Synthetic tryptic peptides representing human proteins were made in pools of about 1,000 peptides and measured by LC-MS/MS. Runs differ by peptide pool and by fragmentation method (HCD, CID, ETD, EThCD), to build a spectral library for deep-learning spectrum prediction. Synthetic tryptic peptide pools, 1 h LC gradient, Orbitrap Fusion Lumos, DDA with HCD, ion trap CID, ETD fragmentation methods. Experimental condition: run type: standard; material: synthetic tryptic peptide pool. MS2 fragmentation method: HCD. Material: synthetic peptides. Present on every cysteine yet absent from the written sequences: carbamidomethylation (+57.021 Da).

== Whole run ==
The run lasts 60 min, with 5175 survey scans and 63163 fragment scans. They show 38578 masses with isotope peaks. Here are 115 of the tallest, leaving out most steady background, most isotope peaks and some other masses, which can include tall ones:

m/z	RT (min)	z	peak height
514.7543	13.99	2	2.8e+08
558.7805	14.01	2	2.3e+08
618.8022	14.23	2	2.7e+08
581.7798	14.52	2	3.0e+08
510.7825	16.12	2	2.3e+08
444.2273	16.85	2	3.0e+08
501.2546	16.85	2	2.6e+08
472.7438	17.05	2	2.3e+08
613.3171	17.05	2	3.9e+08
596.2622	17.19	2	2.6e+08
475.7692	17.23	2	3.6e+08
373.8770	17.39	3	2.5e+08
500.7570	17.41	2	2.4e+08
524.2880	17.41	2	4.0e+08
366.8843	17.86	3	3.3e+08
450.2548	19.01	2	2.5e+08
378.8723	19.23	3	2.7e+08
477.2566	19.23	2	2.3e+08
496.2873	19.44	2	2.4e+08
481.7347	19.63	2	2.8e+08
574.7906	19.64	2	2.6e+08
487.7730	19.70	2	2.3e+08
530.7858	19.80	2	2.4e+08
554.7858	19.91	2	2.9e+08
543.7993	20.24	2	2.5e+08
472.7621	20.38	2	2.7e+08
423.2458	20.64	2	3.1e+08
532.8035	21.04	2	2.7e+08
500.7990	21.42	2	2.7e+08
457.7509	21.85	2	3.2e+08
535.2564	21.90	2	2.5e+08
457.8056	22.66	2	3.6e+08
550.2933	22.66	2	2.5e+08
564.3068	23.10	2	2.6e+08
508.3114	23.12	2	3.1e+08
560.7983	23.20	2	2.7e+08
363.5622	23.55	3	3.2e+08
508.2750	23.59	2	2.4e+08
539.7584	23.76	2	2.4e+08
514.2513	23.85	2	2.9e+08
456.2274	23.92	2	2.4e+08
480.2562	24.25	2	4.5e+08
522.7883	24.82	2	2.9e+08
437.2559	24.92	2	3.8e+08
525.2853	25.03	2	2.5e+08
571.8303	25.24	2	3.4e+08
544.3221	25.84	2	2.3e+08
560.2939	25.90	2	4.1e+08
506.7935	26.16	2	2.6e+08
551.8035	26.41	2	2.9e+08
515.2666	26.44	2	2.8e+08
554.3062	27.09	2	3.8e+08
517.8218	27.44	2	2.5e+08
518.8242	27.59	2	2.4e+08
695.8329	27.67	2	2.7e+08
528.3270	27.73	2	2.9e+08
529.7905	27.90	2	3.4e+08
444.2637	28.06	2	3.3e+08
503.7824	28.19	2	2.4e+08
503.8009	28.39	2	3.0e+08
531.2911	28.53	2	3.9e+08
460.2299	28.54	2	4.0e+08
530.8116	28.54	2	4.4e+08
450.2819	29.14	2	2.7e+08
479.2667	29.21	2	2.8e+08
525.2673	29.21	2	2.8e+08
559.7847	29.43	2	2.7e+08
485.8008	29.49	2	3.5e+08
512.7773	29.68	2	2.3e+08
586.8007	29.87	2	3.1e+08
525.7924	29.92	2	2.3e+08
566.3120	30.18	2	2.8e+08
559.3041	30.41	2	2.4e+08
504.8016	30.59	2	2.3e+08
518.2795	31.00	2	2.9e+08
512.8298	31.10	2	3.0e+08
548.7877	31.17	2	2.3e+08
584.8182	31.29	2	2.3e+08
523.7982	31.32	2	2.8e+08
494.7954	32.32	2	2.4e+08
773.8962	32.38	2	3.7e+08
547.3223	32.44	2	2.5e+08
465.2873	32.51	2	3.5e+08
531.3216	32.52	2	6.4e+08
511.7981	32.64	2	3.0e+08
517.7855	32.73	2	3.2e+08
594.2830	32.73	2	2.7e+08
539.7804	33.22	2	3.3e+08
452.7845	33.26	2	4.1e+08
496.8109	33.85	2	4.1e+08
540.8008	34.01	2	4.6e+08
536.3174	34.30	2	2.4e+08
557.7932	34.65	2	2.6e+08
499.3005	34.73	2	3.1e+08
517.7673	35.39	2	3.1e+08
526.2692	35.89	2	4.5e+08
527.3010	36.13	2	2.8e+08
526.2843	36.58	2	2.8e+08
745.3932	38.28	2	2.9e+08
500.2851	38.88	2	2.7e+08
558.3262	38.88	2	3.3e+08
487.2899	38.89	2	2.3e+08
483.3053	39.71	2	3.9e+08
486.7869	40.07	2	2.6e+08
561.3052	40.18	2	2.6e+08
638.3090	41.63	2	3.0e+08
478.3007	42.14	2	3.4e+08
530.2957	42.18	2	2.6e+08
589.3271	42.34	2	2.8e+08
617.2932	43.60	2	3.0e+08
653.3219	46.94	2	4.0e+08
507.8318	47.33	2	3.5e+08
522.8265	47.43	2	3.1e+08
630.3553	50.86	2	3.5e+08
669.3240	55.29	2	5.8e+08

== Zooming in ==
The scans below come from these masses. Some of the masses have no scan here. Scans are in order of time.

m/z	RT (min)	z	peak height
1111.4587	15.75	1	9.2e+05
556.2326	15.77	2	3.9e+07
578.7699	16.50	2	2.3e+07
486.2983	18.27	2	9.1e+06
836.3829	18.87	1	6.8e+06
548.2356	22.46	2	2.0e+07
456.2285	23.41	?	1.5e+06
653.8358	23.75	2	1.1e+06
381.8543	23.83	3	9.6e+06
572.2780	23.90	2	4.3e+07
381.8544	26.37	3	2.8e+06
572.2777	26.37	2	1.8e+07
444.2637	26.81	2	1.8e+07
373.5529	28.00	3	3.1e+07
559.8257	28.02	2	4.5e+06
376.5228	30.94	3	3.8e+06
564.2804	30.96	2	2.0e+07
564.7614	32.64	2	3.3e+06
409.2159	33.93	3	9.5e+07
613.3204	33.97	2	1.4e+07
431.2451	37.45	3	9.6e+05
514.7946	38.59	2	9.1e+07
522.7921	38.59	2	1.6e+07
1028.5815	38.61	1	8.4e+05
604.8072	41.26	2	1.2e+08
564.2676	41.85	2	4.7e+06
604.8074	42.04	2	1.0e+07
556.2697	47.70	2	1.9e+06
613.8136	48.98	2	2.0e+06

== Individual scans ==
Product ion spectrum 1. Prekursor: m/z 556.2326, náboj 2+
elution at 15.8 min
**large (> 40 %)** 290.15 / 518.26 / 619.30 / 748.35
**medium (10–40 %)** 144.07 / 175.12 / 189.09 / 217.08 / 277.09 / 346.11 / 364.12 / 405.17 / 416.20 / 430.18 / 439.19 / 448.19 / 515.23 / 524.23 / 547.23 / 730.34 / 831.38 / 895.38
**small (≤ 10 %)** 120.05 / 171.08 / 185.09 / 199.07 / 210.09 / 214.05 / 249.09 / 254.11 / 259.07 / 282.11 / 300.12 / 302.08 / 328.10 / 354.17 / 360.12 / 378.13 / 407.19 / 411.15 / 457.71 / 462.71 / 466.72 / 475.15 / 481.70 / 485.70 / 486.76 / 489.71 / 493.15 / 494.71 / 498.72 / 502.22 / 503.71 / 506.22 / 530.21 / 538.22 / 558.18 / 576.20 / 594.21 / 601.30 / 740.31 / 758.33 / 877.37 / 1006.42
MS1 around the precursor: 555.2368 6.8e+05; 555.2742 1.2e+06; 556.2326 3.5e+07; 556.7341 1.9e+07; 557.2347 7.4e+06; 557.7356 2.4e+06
What each peak is:
175.12  y1 +R
290.15  y2 +D
405.17  y3 +D
518.26  y4 +I
619.30  y5 +T
748.35  y6 +E
895.38  y7 +M[Oxidation]
448.19  y7++
498.72  y8++ +T
217.08  b2 +DT
364.12  b3 +M[Oxidation]
594.21  b5 +ET
601.30  y5-H2O
730.34  y6-H2O
831.38  y7-CH4SO
877.37  y7-H2O
416.20  y7-CH4SO++
439.19  y7-H2O++
466.72  y8-CH4SO++
489.71  y8-H2O++
199.07  b2-H2O
300.12  b3-CH4SO
346.11  b3-H2O
475.15  b4-H2O
530.21  b5-CH4SO
576.20  b5-H2O
758.33  b7-CH4SO
189.09  a2
524.23  prec-CH4SO++
547.23  prec-H2O++
249.09  internal-TM[Oxidation]
259.07  internal-M[Oxidation]E-H2O
277.09  internal-M[Oxidation]E
360.12  internal-TM[Oxidation]E-H2O
378.13  internal-TM[Oxidation]E
Likeliest peptide: DTM[Oxidation]ETIDDR
Posterior probability: 99%

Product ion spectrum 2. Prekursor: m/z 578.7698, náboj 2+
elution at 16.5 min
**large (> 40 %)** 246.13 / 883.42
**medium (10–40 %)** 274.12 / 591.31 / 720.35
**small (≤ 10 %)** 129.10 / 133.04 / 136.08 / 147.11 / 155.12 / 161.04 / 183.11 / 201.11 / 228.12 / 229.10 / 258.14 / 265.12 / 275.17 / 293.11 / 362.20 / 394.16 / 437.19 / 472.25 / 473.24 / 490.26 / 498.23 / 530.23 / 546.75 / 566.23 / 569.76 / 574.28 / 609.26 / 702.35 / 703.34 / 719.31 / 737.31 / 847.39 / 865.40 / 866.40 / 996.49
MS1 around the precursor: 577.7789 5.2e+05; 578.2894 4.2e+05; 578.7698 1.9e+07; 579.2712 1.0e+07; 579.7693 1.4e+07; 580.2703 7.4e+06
What each peak is:
147.11  y1 +K
275.17  y2 +Q
362.20  y3 +S
490.26  y4 +Q
591.31  y5 +T
720.35  y6 +E
883.42  y7 +Y
996.49  y8 +I
274.12  b2 +CI
437.19  b3 +Y
566.23  b4 +E
129.10  y1-H2O
258.14  y2-NH3
472.25  y4-H2O
473.24  y4-NH3
574.28  y5-NH3
702.35  y6-H2O
865.40  y7-H2O
133.04  a1
246.13  a2
569.76  prec-H2O++
265.12  internal-YE-CO
293.11  internal-YE
394.16  internal-YET
136.08  Y immonium
866.40  y7-H2O M+1
Likeliest peptide: CIYETQSQK
Posterior probability: 99%

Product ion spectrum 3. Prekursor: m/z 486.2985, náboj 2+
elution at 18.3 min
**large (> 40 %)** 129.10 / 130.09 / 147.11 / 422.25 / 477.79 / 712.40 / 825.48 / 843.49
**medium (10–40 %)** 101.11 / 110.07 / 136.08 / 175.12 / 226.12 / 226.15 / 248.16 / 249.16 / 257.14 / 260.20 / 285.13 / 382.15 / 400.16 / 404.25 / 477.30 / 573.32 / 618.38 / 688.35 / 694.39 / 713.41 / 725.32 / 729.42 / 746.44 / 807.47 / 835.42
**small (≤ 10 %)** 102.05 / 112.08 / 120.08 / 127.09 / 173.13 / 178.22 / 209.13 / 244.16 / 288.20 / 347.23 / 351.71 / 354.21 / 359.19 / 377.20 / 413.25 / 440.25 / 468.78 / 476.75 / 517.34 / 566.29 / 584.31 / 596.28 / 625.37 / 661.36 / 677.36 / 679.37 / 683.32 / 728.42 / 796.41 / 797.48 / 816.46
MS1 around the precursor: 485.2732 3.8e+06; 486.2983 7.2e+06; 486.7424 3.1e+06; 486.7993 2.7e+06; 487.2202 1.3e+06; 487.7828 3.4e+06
What each peak is:
147.11  y1 +K
260.20  y2 +L
347.23  y3 +S
404.25  y4 +G
517.34  y5 +L
618.38  y6 +T
746.44  y7 +Q
843.49  y8 +P
422.25  y8++
226.15  b2 +KP
354.21  b3 +Q
625.37  b6 +TLG
712.40  b7 +S
825.48  b8 +L
413.25  b8++
129.10  y1-H2O
130.09  y1-NH3
729.42  y7-NH3
209.13  b2-NH3
694.39  b7-H2O
807.47  b8-H2O
101.11  a1
797.48  a8
477.30  prec-H2O++
226.12  internal-PQ
359.19  internal-TLGS
440.25  internal-PQTL
584.31  internal-PQTLGS
713.41  b7 M+1
Likeliest peptide: KPQTLGSLK
Posterior probability: 99%

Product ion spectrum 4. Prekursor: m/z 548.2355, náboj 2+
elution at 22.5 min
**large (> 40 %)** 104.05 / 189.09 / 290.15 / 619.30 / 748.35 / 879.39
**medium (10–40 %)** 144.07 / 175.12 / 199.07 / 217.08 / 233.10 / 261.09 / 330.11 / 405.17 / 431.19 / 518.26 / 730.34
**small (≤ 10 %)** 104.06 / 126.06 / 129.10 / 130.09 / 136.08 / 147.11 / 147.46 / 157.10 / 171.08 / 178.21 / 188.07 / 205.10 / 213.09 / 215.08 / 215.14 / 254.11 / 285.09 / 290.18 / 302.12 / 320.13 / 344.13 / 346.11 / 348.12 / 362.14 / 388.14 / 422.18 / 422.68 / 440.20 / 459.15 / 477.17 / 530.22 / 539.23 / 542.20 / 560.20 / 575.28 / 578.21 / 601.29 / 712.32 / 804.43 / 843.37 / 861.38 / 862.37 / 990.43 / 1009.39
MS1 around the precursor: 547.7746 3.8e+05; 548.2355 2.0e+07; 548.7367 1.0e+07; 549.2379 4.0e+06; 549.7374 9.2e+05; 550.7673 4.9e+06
Against scan 1, this peptide measures about 15.99 Da lighter. Shared peaks include that scan's b2, y1, y2, y3, y4, y5 and y6. Moved by the same mass, divided by the ion's charge: that scan's b3 to 348.12, b5 to 578.21, y7 to 879.39, y7++ to 440.20.
What each peak is:
175.12  y1 +R
290.15  y2 +D
405.17  y3 +D
518.26  y4 +I
619.30  y5 +T
748.35  y6 +E
879.39  y7 +M
440.20  y7++
217.08  b2 +DT
348.12  b3 +M
477.17  b4 +E
578.21  b5 +T
388.14  y3-NH3
601.29  y5-H2O
730.34  y6-H2O
861.38  y7-H2O
431.19  y7-H2O++
199.07  b2-H2O
330.11  b3-H2O
459.15  b4-H2O
560.20  b5-H2O
189.09  a2
320.13  a3
539.23  prec-H2O++
205.10  internal-TM-CO
215.08  internal-TM-H2O
215.14  internal-TI
233.10  internal-TM
261.09  internal-ME
344.13  internal-TME-H2O
362.14  internal-TME
104.05  M immonium
862.37  y7-H2O M+1
Likeliest peptide: DTMETIDDR
Posterior probability: 99%

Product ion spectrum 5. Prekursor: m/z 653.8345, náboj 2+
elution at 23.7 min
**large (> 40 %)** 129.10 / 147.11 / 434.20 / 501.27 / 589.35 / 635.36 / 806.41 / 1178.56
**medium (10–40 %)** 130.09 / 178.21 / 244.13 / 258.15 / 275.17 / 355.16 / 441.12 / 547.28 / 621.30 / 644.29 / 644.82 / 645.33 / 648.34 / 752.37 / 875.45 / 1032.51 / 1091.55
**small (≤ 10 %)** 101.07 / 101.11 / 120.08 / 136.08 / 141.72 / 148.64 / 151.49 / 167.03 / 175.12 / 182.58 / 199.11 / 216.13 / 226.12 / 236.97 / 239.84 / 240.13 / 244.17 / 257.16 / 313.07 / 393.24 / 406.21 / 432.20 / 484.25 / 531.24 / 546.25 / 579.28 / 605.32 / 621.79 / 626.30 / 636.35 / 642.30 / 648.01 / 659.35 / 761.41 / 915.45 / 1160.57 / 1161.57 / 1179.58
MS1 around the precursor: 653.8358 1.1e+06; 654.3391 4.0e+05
What each peak is:
147.11  y1 +K
275.17  y2 +Q
501.27  y4 +PE
648.34  y5 +F
761.41  y6 +L
875.45  y7 +N
1091.55  y9 +TD
1178.56  y10 +S
216.13  b2 +KS
432.20  b4 +TD
546.25  b5 +N
659.35  b6 +L
806.41  b7 +F
1032.51  b9 +PE
1160.57  b10 +Q
129.10  y1-H2O
130.09  y1-NH3
257.16  y2-H2O
258.15  y2-NH3
484.25  y4-NH3
1161.57  y10-NH3
199.11  b2-NH3
642.30  b6-NH3
101.11  a1
644.82  prec-H2O++
645.33  prec-NH3++
355.16  internal-PEQ
101.07  Q immonium
120.08  F immonium
1179.58  y10 M+1
Likeliest peptide: KSTDNLFPEQK
Posterior probability: 99%

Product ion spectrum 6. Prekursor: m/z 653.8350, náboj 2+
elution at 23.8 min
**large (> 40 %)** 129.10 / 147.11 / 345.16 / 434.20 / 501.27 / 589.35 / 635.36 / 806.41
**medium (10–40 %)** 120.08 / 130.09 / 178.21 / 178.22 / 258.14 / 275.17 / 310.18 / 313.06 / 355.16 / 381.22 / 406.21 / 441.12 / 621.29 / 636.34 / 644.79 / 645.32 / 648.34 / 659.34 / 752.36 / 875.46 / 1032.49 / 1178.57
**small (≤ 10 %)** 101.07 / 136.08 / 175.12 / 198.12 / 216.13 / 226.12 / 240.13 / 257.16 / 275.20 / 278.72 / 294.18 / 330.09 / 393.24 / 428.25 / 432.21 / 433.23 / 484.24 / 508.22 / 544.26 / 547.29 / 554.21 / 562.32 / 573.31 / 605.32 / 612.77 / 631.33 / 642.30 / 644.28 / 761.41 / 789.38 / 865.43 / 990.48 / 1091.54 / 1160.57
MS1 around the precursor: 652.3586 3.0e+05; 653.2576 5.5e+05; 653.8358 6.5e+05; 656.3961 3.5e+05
Same precursor as scan 5 and at about the same time. The peaks in common include scan 5's y1, y2, y4, y5, y6, y7, y9 and y10.
What each peak is:
147.11  y1 +K
275.17  y2 +Q
501.27  y4 +PE
648.34  y5 +F
761.41  y6 +L
381.22  y6++
875.46  y7 +N
990.48  y8 +D
1091.54  y9 +T
1178.57  y10 +S
216.13  b2 +KS
432.21  b4 +TD
659.34  b6 +NL
806.41  b7 +F
1032.49  b9 +PE
1160.57  b10 +Q
129.10  y1-H2O
130.09  y1-NH3
257.16  y2-H2O
258.14  y2-NH3
484.24  y4-NH3
198.12  b2-H2O
642.30  b6-NH3
789.38  b7-NH3
645.32  prec-NH3++
355.16  internal-PEQ
101.07  Q immonium
120.08  F immonium
Likeliest peptide: KSTDNLFPEQK
Posterior probability: 99%

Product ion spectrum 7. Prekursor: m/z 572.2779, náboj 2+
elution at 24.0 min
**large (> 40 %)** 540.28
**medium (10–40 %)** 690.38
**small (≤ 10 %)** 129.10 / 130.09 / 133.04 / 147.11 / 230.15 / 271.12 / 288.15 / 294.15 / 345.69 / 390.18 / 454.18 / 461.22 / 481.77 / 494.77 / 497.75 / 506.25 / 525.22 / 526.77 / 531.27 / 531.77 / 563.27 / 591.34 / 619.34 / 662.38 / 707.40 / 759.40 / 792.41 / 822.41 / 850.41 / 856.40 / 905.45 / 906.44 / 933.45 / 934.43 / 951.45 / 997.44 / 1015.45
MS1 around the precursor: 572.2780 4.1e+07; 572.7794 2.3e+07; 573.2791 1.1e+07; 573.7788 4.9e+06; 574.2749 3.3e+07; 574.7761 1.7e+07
What each peak is:
147.11  y1 +K
294.15  y2 +M[Oxidation]
454.18  y3 +C
525.22  y4 +A
856.40  y7 +AFL
288.15  b2 +MR
506.25  b4 +AF
619.34  b5 +L
690.38  b6 +A
345.69  b6++
850.41  b7 +C
997.44  b8 +M[Oxidation]
129.10  y1-H2O
130.09  y1-NH3
230.15  y2-CH4SO
390.18  y3-CH4SO
461.22  y4-CH4SO
792.41  y7-CH4SO
271.12  b2-NH3
933.45  b8-CH4SO
591.34  a5
662.38  a6
822.41  a7
540.28  prec-CH4SO++
563.27  prec-H2O++
133.04  C(cam) immonium
934.43  b8-CH4SO M+1
Likeliest peptide: MRAFLACM[Oxidation]K
Posterior probability: 99%

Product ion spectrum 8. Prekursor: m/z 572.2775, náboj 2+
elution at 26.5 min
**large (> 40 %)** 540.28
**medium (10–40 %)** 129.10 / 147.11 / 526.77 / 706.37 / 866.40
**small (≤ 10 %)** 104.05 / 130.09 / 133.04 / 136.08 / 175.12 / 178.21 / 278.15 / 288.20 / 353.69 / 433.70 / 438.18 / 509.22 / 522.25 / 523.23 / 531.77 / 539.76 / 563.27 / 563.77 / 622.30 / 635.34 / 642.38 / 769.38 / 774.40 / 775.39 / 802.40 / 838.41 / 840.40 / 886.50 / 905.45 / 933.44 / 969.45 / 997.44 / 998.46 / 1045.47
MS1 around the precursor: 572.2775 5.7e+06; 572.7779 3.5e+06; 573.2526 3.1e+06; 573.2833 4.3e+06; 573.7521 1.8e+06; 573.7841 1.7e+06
What each peak is:
147.11  y1 +K
278.15  y2 +M
438.18  y3 +C
509.22  y4 +A
622.30  y5 +L
769.38  y6 +F
840.40  y7 +A
522.25  b4
635.34  b5 +L
706.37  b6 +A
353.69  b6++
866.40  b7 +C
433.70  b7++
997.44  b8 +M
129.10  y1-H2O
130.09  y1-NH3
642.38  b6-CH4SO
802.40  b7-CH4SO
933.44  b8-CH4SO
838.41  a7
969.45  a8
540.28  prec-CH4SO++
563.27  prec-H2O++
563.77  prec-NH3++
104.05  M immonium
133.04  C(cam) immonium
Likeliest peptide: M[Oxidation]RAFLACMK
Posterior probability: 99%

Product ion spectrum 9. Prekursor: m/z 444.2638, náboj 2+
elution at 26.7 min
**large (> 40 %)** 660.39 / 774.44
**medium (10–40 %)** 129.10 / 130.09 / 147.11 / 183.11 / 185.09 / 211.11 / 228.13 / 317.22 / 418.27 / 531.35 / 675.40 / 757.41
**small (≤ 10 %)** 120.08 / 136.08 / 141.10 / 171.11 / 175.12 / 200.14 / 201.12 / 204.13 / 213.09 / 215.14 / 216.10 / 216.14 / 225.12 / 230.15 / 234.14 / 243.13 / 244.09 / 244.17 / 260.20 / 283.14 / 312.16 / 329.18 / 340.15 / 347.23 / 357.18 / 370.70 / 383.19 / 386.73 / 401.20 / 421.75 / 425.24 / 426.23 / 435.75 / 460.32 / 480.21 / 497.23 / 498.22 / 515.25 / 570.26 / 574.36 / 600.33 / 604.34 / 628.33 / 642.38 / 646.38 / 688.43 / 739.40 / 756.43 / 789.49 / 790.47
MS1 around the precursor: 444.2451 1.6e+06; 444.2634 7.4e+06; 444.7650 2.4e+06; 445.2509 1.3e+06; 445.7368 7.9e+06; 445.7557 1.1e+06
What each peak is:
147.11  y1 +K
260.20  y2 +I
317.22  y3 +G
418.27  y4 +T
531.35  y5 +L
660.39  y6 +E
774.44  y7 +N
228.13  b2 +IN
357.18  b3 +E
628.33  b6 +LTG
129.10  y1-H2O
130.09  y1-NH3
201.12  y4-NH3++
642.38  y6-H2O
756.43  y7-H2O
757.41  y7-NH3
211.11  b2-NH3
340.15  b3-NH3
200.14  a2
329.18  a3
600.33  a6
435.75  prec-NH3++
171.11  internal-GI
215.14  internal-LT
216.10  internal-NE-CO
225.12  internal-EL-H2O
243.13  internal-EL
244.09  internal-NE
401.20  internal-ELTG
Likeliest peptide: INELTGIK
Posterior probability: 98%

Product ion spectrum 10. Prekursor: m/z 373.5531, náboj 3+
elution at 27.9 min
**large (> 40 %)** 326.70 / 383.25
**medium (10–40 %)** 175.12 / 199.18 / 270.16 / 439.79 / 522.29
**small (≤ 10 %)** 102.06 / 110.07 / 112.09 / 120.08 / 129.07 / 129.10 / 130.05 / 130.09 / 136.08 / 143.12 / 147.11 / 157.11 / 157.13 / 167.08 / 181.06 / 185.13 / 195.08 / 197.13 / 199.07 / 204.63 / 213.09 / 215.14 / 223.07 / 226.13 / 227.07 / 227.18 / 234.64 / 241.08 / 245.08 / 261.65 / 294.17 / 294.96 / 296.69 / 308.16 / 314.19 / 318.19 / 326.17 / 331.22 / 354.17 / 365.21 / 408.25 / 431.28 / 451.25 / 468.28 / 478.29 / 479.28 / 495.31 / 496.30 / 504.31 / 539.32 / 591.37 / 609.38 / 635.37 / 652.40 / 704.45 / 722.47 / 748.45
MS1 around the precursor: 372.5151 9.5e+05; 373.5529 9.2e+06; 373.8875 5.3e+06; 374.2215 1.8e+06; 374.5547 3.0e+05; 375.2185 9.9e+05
What each peak is:
175.12  y1 +R
331.22  y2 +R
468.28  y3 +H
234.64  y3++
539.32  y4 +A
270.16  y4++
652.40  y5 +L
326.70  y5++
383.25  y6++ +L
439.79  y7++ +I
504.31  y8++ +E
241.08  b2 +[Gln->pyro-Glu]-QE
354.17  b3 +I
157.11  y1-H2O
314.19  y2-NH3
451.25  y3-NH3
226.13  y3-NH3++
522.29  y4-NH3
261.65  y4-NH3++
635.37  y5-NH3
318.19  y5-NH3++
748.45  y6-NH3
431.28  y7-NH3++
495.31  y8-H2O++
223.07  b2-H2O
213.09  a2
326.17  a3
157.13  internal-LA-CO
185.13  internal-LA
199.18  internal-IL-CO
227.18  internal-IL
294.17  internal-HR
365.21  internal-AHR
478.29  internal-LAHR
102.06  E immonium
110.07  H immonium
112.09  R-NH3 immonium
Likeliest peptide: [Gln->pyro-Glu]-QEILLAHRR
Posterior probability: 99%

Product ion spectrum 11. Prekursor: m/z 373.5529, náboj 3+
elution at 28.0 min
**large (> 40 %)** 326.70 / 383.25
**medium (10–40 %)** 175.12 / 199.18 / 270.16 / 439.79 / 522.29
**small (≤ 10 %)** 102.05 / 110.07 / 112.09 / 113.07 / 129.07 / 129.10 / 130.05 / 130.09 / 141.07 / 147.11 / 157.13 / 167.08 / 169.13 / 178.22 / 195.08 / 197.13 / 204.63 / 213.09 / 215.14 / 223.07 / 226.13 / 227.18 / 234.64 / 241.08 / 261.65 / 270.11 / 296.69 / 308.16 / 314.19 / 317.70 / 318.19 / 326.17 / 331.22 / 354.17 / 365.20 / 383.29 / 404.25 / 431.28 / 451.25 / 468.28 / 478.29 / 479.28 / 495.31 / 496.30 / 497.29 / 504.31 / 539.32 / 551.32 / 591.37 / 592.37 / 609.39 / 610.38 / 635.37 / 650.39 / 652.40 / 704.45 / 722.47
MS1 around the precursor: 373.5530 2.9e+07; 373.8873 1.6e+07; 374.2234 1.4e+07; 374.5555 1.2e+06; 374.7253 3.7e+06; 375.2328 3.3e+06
The same precursor as scan 10 and at about the same time. Shared peaks include scan 10's y3++, y4, y4++, y5, y5++, y6++, y7++ and y8++.
What each peak is:
175.12  y1 +R
331.22  y2 +R
468.28  y3 +H
234.64  y3++
539.32  y4 +A
270.16  y4++
652.40  y5 +L
326.70  y5++
383.25  y6++ +L
439.79  y7++ +I
504.31  y8++ +E
241.08  b2 +[Gln->pyro-Glu]-QE
354.17  b3 +I
314.19  y2-NH3
451.25  y3-NH3
226.13  y3-NH3++
522.29  y4-NH3
261.65  y4-NH3++
635.37  y5-NH3
318.19  y5-NH3++
431.28  y7-NH3++
495.31  y8-H2O++
223.07  b2-H2O
213.09  a2
326.17  a3
199.18  internal-IL-CO
227.18  internal-IL
365.20  internal-AHR
478.29  internal-LAHR
102.05  E immonium
110.07  H immonium
112.09  R-NH3 immonium
Likeliest peptide: [Gln->pyro-Glu]-QEILLAHRR
Posterior probability: 99%

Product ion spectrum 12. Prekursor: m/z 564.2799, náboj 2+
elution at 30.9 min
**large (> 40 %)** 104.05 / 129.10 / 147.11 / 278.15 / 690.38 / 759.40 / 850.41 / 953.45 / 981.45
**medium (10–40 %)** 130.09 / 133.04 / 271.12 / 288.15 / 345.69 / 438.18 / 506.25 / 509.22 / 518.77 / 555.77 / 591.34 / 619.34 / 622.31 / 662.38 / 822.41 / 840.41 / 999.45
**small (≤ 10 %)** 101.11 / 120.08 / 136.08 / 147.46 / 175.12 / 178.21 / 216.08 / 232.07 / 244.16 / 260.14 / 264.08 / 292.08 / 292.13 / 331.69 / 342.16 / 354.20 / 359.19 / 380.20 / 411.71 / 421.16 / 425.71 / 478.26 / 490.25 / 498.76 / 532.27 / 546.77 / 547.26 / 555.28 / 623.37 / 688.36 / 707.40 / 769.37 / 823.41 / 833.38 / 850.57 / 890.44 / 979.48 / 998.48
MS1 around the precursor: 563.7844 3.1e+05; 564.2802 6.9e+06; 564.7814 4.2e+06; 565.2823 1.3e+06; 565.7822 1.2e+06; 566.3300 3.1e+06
Against scan 8, the neutral mass is about 16.00 Da lighter. Shared peaks include that scan's y1, y2, y3, y4, y5, y6 and y7. Moved by the same mass, divided by the ion's charge: that scan's b4 to 506.25, b5 to 619.34, b6 to 690.38, b6++ to 345.69, b7 to 850.41.
What each peak is:
147.11  y1 +K
278.15  y2 +M
438.18  y3 +C
509.22  y4 +A
622.31  y5 +L
769.37  y6 +F
840.41  y7 +A
498.76  y8++ +R
288.15  b2 +MR
359.19  b3 +A
506.25  b4 +F
619.34  b5 +L
690.38  b6 +A
345.69  b6++
850.41  b7 +C
425.71  b7++
981.45  b8 +M
129.10  y1-H2O
130.09  y1-NH3
260.14  y2-H2O
421.16  y3-NH3
979.48  y8-NH3
490.25  y8-NH3++
271.12  b2-NH3
342.16  b3-NH3
833.38  b7-NH3
478.26  a4
591.34  a5
662.38  a6
822.41  a7
953.45  a8
555.28  prec-H2O++
555.77  prec-NH3++
232.07  internal-AC
264.08  internal-CM-CO
292.08  internal-CM
101.11  K immonium
104.05  M immonium
120.08  F immonium
133.04  C(cam) immonium
823.41  a7 M+1
Likeliest peptide: MRAFLACMK
Posterior probability: 99%

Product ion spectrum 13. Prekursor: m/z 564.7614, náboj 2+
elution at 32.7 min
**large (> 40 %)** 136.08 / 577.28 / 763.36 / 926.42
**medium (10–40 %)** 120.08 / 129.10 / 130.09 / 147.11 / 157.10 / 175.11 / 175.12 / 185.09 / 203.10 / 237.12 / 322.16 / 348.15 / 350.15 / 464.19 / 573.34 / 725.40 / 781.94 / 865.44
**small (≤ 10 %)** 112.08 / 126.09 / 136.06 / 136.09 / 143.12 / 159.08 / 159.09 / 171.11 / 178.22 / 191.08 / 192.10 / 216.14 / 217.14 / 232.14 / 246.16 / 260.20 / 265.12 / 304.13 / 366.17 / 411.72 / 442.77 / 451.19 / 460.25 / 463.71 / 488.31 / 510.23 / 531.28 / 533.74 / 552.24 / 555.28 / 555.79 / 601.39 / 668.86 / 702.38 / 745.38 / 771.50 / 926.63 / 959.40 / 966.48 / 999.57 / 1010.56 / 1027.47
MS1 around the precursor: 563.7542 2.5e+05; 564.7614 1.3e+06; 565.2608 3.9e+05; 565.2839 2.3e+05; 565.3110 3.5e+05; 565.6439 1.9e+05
What each peak is:
175.12  y1 +R
464.19  y3 +CE
577.28  y4 +I
763.36  y5 +W
926.42  y6 +Y
463.71  y6++
1027.47  y7 +T
203.10  b2 +TT
366.17  b3 +Y
552.24  b4 +W
185.09  b2-H2O
348.15  b3-H2O
175.11  a2
237.12  internal-TY-CO
265.12  internal-TY
322.16  internal-YW-CO
350.15  internal-YW
451.19  internal-TYW
136.08  Y immonium
159.09  W immonium
Likeliest peptide: TTYWICER
Posterior probability: 99%

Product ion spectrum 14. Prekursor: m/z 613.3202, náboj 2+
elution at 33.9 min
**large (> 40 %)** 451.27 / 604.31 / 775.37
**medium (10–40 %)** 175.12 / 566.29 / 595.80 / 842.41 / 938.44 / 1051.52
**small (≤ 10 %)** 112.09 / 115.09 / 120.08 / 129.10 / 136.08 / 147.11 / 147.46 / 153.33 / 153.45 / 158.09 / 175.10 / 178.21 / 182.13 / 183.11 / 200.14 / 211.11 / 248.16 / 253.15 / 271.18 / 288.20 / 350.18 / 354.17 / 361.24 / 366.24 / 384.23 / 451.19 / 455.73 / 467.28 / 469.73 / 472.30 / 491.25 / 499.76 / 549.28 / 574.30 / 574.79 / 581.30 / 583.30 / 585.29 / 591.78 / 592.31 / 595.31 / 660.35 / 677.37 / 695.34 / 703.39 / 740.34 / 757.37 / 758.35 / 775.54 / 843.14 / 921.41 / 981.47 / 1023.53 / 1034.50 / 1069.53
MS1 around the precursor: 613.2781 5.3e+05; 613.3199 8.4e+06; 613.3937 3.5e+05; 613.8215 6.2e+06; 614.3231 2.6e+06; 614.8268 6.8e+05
What each peak is:
175.12  y1 +R
288.20  y2 +L
451.27  y3 +Y
566.29  y4 +D
695.34  y5 +E
842.41  y6 +F
499.76  y7++ +R
384.23  b3 +QVR
660.35  b5 +FE
775.37  b6 +D
938.44  b7 +Y
469.73  b7++
1051.52  b8 +L
158.09  y1-NH3
271.18  y2-NH3
981.47  y7-NH3
491.25  y7-NH3++
211.11  b2-NH3
757.37  b6-H2O
758.35  b6-NH3
921.41  b7-NH3
1034.50  b8-NH3
200.14  a2
1023.53  a8
604.31  prec-H2O++
112.09  R-NH3 immonium
120.08  F immonium
136.08  Y immonium
Likeliest peptide: QVRFEDYLR
Posterior probability: 99%

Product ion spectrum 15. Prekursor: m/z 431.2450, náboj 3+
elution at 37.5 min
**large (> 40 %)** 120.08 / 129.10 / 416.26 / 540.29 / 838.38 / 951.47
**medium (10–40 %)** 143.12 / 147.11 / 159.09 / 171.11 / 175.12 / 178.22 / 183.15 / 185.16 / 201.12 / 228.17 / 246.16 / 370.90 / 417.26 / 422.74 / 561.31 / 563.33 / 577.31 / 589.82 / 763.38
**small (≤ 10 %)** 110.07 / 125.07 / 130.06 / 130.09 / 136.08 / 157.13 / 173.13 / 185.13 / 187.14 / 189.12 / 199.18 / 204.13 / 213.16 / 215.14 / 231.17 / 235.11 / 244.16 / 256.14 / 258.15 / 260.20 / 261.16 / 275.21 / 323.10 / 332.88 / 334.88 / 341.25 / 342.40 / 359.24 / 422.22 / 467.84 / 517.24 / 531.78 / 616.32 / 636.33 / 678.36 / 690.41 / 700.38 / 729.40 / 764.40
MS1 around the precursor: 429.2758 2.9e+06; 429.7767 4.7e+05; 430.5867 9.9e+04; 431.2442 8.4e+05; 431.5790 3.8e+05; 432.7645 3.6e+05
What each peak is:
175.12  y1 +R
246.16  y2 +A
359.24  y3 +L
416.26  y4 +G
563.33  y5 +F
678.36  y6 +D
838.38  y7 +C
951.47  y8 +I
540.29  y9++ +K
589.82  y10++ +V
213.16  b2 +IV
341.25  b3 +K
729.40  b6 +ICD
531.78  y9-NH3++
185.16  a2
143.12  internal-GL-CO
157.13  internal-LA-CO
171.11  internal-GL
185.13  internal-LA
228.17  internal-VK
517.24  internal-KICD
120.08  F immonium
417.26  y4 M+1
Likeliest peptide: IVKICDFGLAR
Posterior probability: 50%
Other possibilities: LVKICDFGLAR (prob. 50%)
Leucine and isoleucine cannot be told apart here.

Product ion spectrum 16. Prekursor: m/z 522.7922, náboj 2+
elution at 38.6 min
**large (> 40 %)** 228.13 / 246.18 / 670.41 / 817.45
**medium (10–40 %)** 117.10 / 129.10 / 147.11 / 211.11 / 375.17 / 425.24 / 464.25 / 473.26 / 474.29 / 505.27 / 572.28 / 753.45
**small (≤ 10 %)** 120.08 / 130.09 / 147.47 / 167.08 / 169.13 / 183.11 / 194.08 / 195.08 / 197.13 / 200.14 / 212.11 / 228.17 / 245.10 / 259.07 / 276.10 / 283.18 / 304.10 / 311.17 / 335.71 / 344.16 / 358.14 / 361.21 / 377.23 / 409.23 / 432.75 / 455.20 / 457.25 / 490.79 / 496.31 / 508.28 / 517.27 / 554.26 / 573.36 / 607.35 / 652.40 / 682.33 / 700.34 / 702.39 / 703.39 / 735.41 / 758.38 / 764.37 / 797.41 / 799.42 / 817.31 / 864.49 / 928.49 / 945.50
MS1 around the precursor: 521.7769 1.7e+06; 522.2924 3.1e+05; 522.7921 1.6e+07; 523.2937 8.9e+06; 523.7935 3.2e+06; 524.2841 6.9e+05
What each peak is:
147.11  y1 +K
246.18  y2 +V
361.21  y3 +D
474.29  y4 +L
573.36  y5 +V
670.41  y6 +P
335.71  y6++
817.45  y7 +M[Oxidation]
409.23  y7++
945.50  y8 +Q
473.26  y8++
228.13  b2 +VQ
375.17  b3 +M[Oxidation]
129.10  y1-H2O
130.09  y1-NH3
228.17  y2-H2O
652.40  y6-H2O
753.45  y7-CH4SO
377.23  y7-CH4SO++
928.49  y8-NH3
464.25  y8-H2O++
211.11  b2-NH3
311.17  b3-CH4SO
358.14  b3-NH3
455.20  b4-NH3
554.26  b5-NH3
735.41  b7-CH4SO
200.14  a2
490.79  prec-CH4SO++
169.13  internal-PV-CO
197.13  internal-PV
245.10  internal-M[Oxidation]P
276.10  internal-QM[Oxidation]
344.16  internal-M[Oxidation]PV
425.24  internal-PVLD
457.25  internal-M[Oxidation]PVL
Likeliest peptide: VQM[Oxidation]PVLDVK
Posterior probability: 99%

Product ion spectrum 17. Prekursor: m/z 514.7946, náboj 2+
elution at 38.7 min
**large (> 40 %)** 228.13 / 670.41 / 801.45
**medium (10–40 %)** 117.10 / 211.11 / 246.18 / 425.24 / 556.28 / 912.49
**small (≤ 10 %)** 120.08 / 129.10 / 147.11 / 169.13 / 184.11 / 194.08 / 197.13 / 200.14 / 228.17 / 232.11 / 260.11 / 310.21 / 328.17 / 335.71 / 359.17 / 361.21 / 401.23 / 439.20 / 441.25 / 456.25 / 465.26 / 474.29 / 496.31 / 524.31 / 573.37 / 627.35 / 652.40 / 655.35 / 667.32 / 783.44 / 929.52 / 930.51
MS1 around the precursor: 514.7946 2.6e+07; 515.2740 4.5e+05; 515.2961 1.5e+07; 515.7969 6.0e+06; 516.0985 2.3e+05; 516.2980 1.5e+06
Compared with scan 16, the neutral mass is about 16.00 Da lighter. The peaks in common include scan 16's b2, y1, y2, y3, y4, y6 and y6++. Moved by the same mass, divided by the ion's charge: scan 16's b3 to 359.17, y7 to 801.45, y7++ to 401.23, y8 to 929.52, y8++ to 465.26.
What each peak is:
147.11  y1 +K
246.18  y2 +V
361.21  y3 +D
474.29  y4 +L
670.41  y6 +PV
335.71  y6++
801.45  y7 +M
401.23  y7++
929.52  y8 +Q
465.26  y8++
228.13  b2 +VQ
359.17  b3 +M
129.10  y1-H2O
228.17  y2-H2O
652.40  y6-H2O
783.44  y7-H2O
912.49  y8-NH3
456.25  y8-H2O++
211.11  b2-NH3
439.20  b4-NH3
200.14  a2
169.13  internal-PV-CO
197.13  internal-PV
232.11  internal-QM-CO
260.11  internal-QM
310.21  internal-PVL
328.17  internal-MPV
425.24  internal-PVLD
441.25  internal-MPVL
524.31  internal-PVLDV
930.51  y8 M+1
Likeliest peptide: VQMPVLDVK
Posterior probability: 99%

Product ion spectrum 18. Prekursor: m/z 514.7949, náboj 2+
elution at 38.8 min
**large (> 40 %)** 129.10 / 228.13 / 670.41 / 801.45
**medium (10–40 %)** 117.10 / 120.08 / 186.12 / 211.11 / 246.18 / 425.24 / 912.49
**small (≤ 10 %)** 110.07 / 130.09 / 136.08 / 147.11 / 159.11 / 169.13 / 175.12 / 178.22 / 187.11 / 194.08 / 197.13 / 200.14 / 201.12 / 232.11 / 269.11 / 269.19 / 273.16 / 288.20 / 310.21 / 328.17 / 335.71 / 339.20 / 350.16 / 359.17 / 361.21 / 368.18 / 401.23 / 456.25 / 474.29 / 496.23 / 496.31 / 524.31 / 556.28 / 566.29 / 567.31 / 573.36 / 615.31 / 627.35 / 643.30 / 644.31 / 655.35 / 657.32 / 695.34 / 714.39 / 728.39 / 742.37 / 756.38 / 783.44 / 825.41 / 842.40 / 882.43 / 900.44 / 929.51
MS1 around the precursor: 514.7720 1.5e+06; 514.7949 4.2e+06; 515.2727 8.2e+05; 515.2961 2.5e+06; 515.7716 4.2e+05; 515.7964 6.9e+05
Same precursor as scan 17 and at about the same time. Recurring here: that scan's y2, y3, y4, y6, y6++, y7, y7++ and y8.
What each peak is:
147.11  y1 +K
246.18  y2 +V
361.21  y3 +D
474.29  y4 +L
573.36  y5 +V
670.41  y6 +P
335.71  y6++
801.45  y7 +M
401.23  y7++
929.51  y8 +Q
228.13  b2 +VQ
359.17  b3 +M
129.10  y1-H2O
130.09  y1-NH3
783.44  y7-H2O
912.49  y8-NH3
456.25  y8-H2O++
211.11  b2-NH3
200.14  a2
169.13  internal-PV-CO
197.13  internal-PV
310.21  internal-PVL
328.17  internal-MPV
425.24  internal-PVLD
524.31  internal-PVLDV
Likeliest peptide: VQMPVLDVK
Posterior probability: 99%

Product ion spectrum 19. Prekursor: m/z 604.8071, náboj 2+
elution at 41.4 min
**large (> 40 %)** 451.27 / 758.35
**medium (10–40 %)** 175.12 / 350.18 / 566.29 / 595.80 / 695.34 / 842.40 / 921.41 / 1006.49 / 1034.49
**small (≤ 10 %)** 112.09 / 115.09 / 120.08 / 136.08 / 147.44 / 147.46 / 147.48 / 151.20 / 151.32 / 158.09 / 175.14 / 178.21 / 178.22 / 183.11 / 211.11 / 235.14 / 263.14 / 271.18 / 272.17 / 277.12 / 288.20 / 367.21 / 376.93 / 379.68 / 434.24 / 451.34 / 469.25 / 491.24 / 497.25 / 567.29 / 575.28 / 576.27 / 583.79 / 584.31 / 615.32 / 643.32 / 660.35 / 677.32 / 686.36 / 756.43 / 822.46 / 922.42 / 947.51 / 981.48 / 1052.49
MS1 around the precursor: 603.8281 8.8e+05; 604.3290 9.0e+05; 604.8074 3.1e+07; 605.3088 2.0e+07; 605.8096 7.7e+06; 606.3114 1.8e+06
Relative to scan 14, this peptide measures about 17.03 Da lighter. The peaks in common include that scan's y1, y2, y3, y4, y5 and y6. Shifted by that mass: scan 14's b3 to 367.21, b5 to 643.32, b6 to 758.35, b7 to 921.41, b8 to 1034.49.
What each peak is:
175.12  y1 +R
288.20  y2 +L
451.27  y3 +Y
566.29  y4 +D
695.34  y5 +E
842.40  y6 +F
211.11  b2 +[Gln->pyro-Glu]-QV
367.21  b3 +R
643.32  b5 +FE
758.35  b6 +D
379.68  b6++
921.41  b7 +Y
1034.49  b8 +L
158.09  y1-NH3
271.18  y2-NH3
434.24  y3-NH3
677.32  y5-H2O
981.48  y7-NH3
491.24  y7-NH3++
350.18  b3-NH3
497.25  b4-NH3
183.11  a2
615.32  a5
1006.49  a8
595.80  prec-H2O++
277.12  internal-FE
112.09  R-NH3 immonium
120.08  F immonium
136.08  Y immonium
567.29  y4 M+1
922.42  b7 M+1
Likeliest peptide: [Gln->pyro-Glu]-QVRFEDYLR
Posterior probability: 99%

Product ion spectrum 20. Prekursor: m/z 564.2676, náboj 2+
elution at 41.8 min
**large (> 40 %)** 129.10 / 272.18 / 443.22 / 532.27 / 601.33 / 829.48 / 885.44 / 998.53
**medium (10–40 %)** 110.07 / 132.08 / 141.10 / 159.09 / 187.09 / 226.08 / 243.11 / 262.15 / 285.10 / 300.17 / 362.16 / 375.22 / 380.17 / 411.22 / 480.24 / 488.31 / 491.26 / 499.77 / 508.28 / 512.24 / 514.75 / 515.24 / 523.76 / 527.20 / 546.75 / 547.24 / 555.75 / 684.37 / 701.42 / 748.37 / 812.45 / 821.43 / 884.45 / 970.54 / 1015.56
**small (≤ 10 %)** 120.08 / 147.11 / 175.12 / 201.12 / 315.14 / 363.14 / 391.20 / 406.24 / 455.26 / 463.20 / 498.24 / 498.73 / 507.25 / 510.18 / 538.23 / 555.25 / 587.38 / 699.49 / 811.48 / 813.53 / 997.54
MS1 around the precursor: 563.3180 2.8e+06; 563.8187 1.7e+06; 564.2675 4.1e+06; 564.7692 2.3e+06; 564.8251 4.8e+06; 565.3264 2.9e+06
What each peak is:
175.12  y1 +R
262.15  y2 +S
391.20  y3 +E
601.33  y5 +PL
748.37  y6 +M[Oxidation]
443.22  y7++ +H
507.25  y8++ +Q
243.11  b2 +NQ
380.17  b3 +H
527.20  b4 +M[Oxidation]
684.37  y6-CH4SO
821.43  y7-CH4SO
411.22  y7-CH4SO++
498.24  y8-H2O++
498.73  y8-NH3++
226.08  b2-NH3
362.16  b3-H2O
363.14  b3-NH3
463.20  b4-CH4SO
510.18  b4-NH3
532.27  prec-CH4SO++
555.75  prec-NH3++
110.07  H immonium
Likeliest peptide: NQHM[Oxidation]PLESR
Posterior probability: 99%
Probable second peptide in the scan: LWQNVLLDK [z=2] - y1 147.11, b2 300.17, y3 375.22, y4 488.31, y5 587.38, y6 701.42, y7 829.48, y8 1015.56

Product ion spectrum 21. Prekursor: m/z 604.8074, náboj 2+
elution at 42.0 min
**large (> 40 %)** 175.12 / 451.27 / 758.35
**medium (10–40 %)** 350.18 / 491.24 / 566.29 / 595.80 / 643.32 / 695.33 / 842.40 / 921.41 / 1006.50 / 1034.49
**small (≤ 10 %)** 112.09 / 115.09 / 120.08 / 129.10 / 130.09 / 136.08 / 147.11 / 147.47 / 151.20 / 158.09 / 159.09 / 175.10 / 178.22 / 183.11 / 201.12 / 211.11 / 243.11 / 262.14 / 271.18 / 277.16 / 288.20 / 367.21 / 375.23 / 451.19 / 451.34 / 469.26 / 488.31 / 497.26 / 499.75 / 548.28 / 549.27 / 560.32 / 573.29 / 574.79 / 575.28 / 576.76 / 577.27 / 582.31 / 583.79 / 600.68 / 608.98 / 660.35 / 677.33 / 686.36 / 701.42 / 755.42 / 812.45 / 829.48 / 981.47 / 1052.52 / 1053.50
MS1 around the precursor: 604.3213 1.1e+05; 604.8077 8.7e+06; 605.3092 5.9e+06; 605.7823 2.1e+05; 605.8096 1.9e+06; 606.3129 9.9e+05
Same precursor as scan 19. Recurring here: that scan's b7, b8, y1, y2, y3, y4, y5 and y6.
What each peak is:
175.12  y1 +R
288.20  y2 +L
451.27  y3 +Y
566.29  y4 +D
695.33  y5 +E
842.40  y6 +F
499.75  y7++ +R
211.11  b2 +[Gln->pyro-Glu]-QV
367.21  b3 +R
643.32  b5 +FE
758.35  b6 +D
921.41  b7 +Y
1034.49  b8 +L
158.09  y1-NH3
271.18  y2-NH3
548.28  y4-H2O
677.33  y5-H2O
981.47  y7-NH3
491.24  y7-NH3++
350.18  b3-NH3
497.26  b4-NH3
183.11  a2
1006.50  a8
595.80  prec-H2O++
277.16  internal-YL
112.09  R-NH3 immonium
120.08  F immonium
136.08  Y immonium
Likeliest peptide: [Gln->pyro-Glu]-QVRFEDYLR
Posterior probability: 99%

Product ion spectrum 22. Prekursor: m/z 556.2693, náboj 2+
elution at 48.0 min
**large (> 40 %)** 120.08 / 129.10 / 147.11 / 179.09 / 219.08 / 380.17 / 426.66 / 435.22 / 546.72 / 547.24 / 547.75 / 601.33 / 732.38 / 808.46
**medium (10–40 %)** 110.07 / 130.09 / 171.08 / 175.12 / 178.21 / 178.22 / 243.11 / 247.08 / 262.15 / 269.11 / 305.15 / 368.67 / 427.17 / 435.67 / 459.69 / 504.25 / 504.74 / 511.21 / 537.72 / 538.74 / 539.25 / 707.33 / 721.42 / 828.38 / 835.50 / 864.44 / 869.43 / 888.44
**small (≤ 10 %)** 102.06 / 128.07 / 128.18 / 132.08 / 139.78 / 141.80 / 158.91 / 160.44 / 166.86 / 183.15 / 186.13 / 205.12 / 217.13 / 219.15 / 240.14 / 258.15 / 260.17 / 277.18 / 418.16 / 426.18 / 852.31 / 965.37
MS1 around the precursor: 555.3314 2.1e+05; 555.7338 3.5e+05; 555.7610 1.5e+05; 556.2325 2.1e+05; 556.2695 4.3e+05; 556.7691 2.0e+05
Compared with scan 20, the neutral mass is about 16.00 Da lighter. Recurring here: scan 20's b2, b3, y1, y2 and y5. Shifted by that mass, divided by the ion's charge: that scan's b4 to 511.21, y6 to 732.38, y7++ to 435.22.
What each peak is:
175.12  y1 +R
262.15  y2 +S
601.33  y5 +PLE
732.38  y6 +M
869.43  y7 +H
435.22  y7++
243.11  b2 +NQ
380.17  b3 +H
511.21  b4 +M
547.75  prec-NH3++
102.06  E immonium
110.07  H immonium
Likeliest peptide: NQHMPLESR
Posterior probability: 99%

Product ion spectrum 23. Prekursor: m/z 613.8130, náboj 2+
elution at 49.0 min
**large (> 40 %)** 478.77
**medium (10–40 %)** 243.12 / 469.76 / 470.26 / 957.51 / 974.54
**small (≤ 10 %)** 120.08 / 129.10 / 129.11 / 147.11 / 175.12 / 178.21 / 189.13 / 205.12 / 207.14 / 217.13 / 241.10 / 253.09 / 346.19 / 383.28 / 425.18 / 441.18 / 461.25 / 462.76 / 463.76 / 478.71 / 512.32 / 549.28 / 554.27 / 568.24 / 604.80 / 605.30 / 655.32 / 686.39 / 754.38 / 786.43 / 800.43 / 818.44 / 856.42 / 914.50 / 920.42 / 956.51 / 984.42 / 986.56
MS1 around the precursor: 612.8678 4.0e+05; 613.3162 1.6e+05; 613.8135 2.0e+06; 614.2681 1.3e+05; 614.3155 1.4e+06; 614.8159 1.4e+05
What each peak is: no assignments
Likeliest peptide: no reliable match

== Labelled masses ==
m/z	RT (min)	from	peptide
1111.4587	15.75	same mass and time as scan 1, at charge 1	DTM[Oxidation]ETIDDR
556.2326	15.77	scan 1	DTM[Oxidation]ETIDDR
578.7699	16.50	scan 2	CIYETQSQK
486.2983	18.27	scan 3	KPQTLGSLK
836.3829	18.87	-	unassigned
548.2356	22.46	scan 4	DTMETIDDR
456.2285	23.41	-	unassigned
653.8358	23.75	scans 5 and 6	KSTDNLFPEQK
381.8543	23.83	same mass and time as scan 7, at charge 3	MRAFLACM[Oxidation]K
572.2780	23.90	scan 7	MRAFLACM[Oxidation]K
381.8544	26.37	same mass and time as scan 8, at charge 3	M[Oxidation]RAFLACMK
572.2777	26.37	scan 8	M[Oxidation]RAFLACMK
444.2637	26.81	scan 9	INELTGIK
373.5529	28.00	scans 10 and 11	[Gln->pyro-Glu]-QEILLAHRR
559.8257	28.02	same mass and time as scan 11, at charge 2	[Gln->pyro-Glu]-QEILLAHRR
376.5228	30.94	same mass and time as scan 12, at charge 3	MRAFLACMK
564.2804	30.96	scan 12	MRAFLACMK
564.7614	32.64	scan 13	TTYWICER
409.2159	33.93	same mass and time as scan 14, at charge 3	QVRFEDYLR
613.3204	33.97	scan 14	QVRFEDYLR
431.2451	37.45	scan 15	IVKICDFGLAR (I or L uncertain)
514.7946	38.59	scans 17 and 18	VQMPVLDVK
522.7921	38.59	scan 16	VQM[Oxidation]PVLDVK
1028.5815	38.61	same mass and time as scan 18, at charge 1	VQMPVLDVK
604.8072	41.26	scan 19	[Gln->pyro-Glu]-QVRFEDYLR
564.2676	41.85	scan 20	NQHM[Oxidation]PLESR
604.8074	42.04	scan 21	[Gln->pyro-Glu]-QVRFEDYLR
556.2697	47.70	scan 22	NQHMPLESR
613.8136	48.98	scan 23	unassigned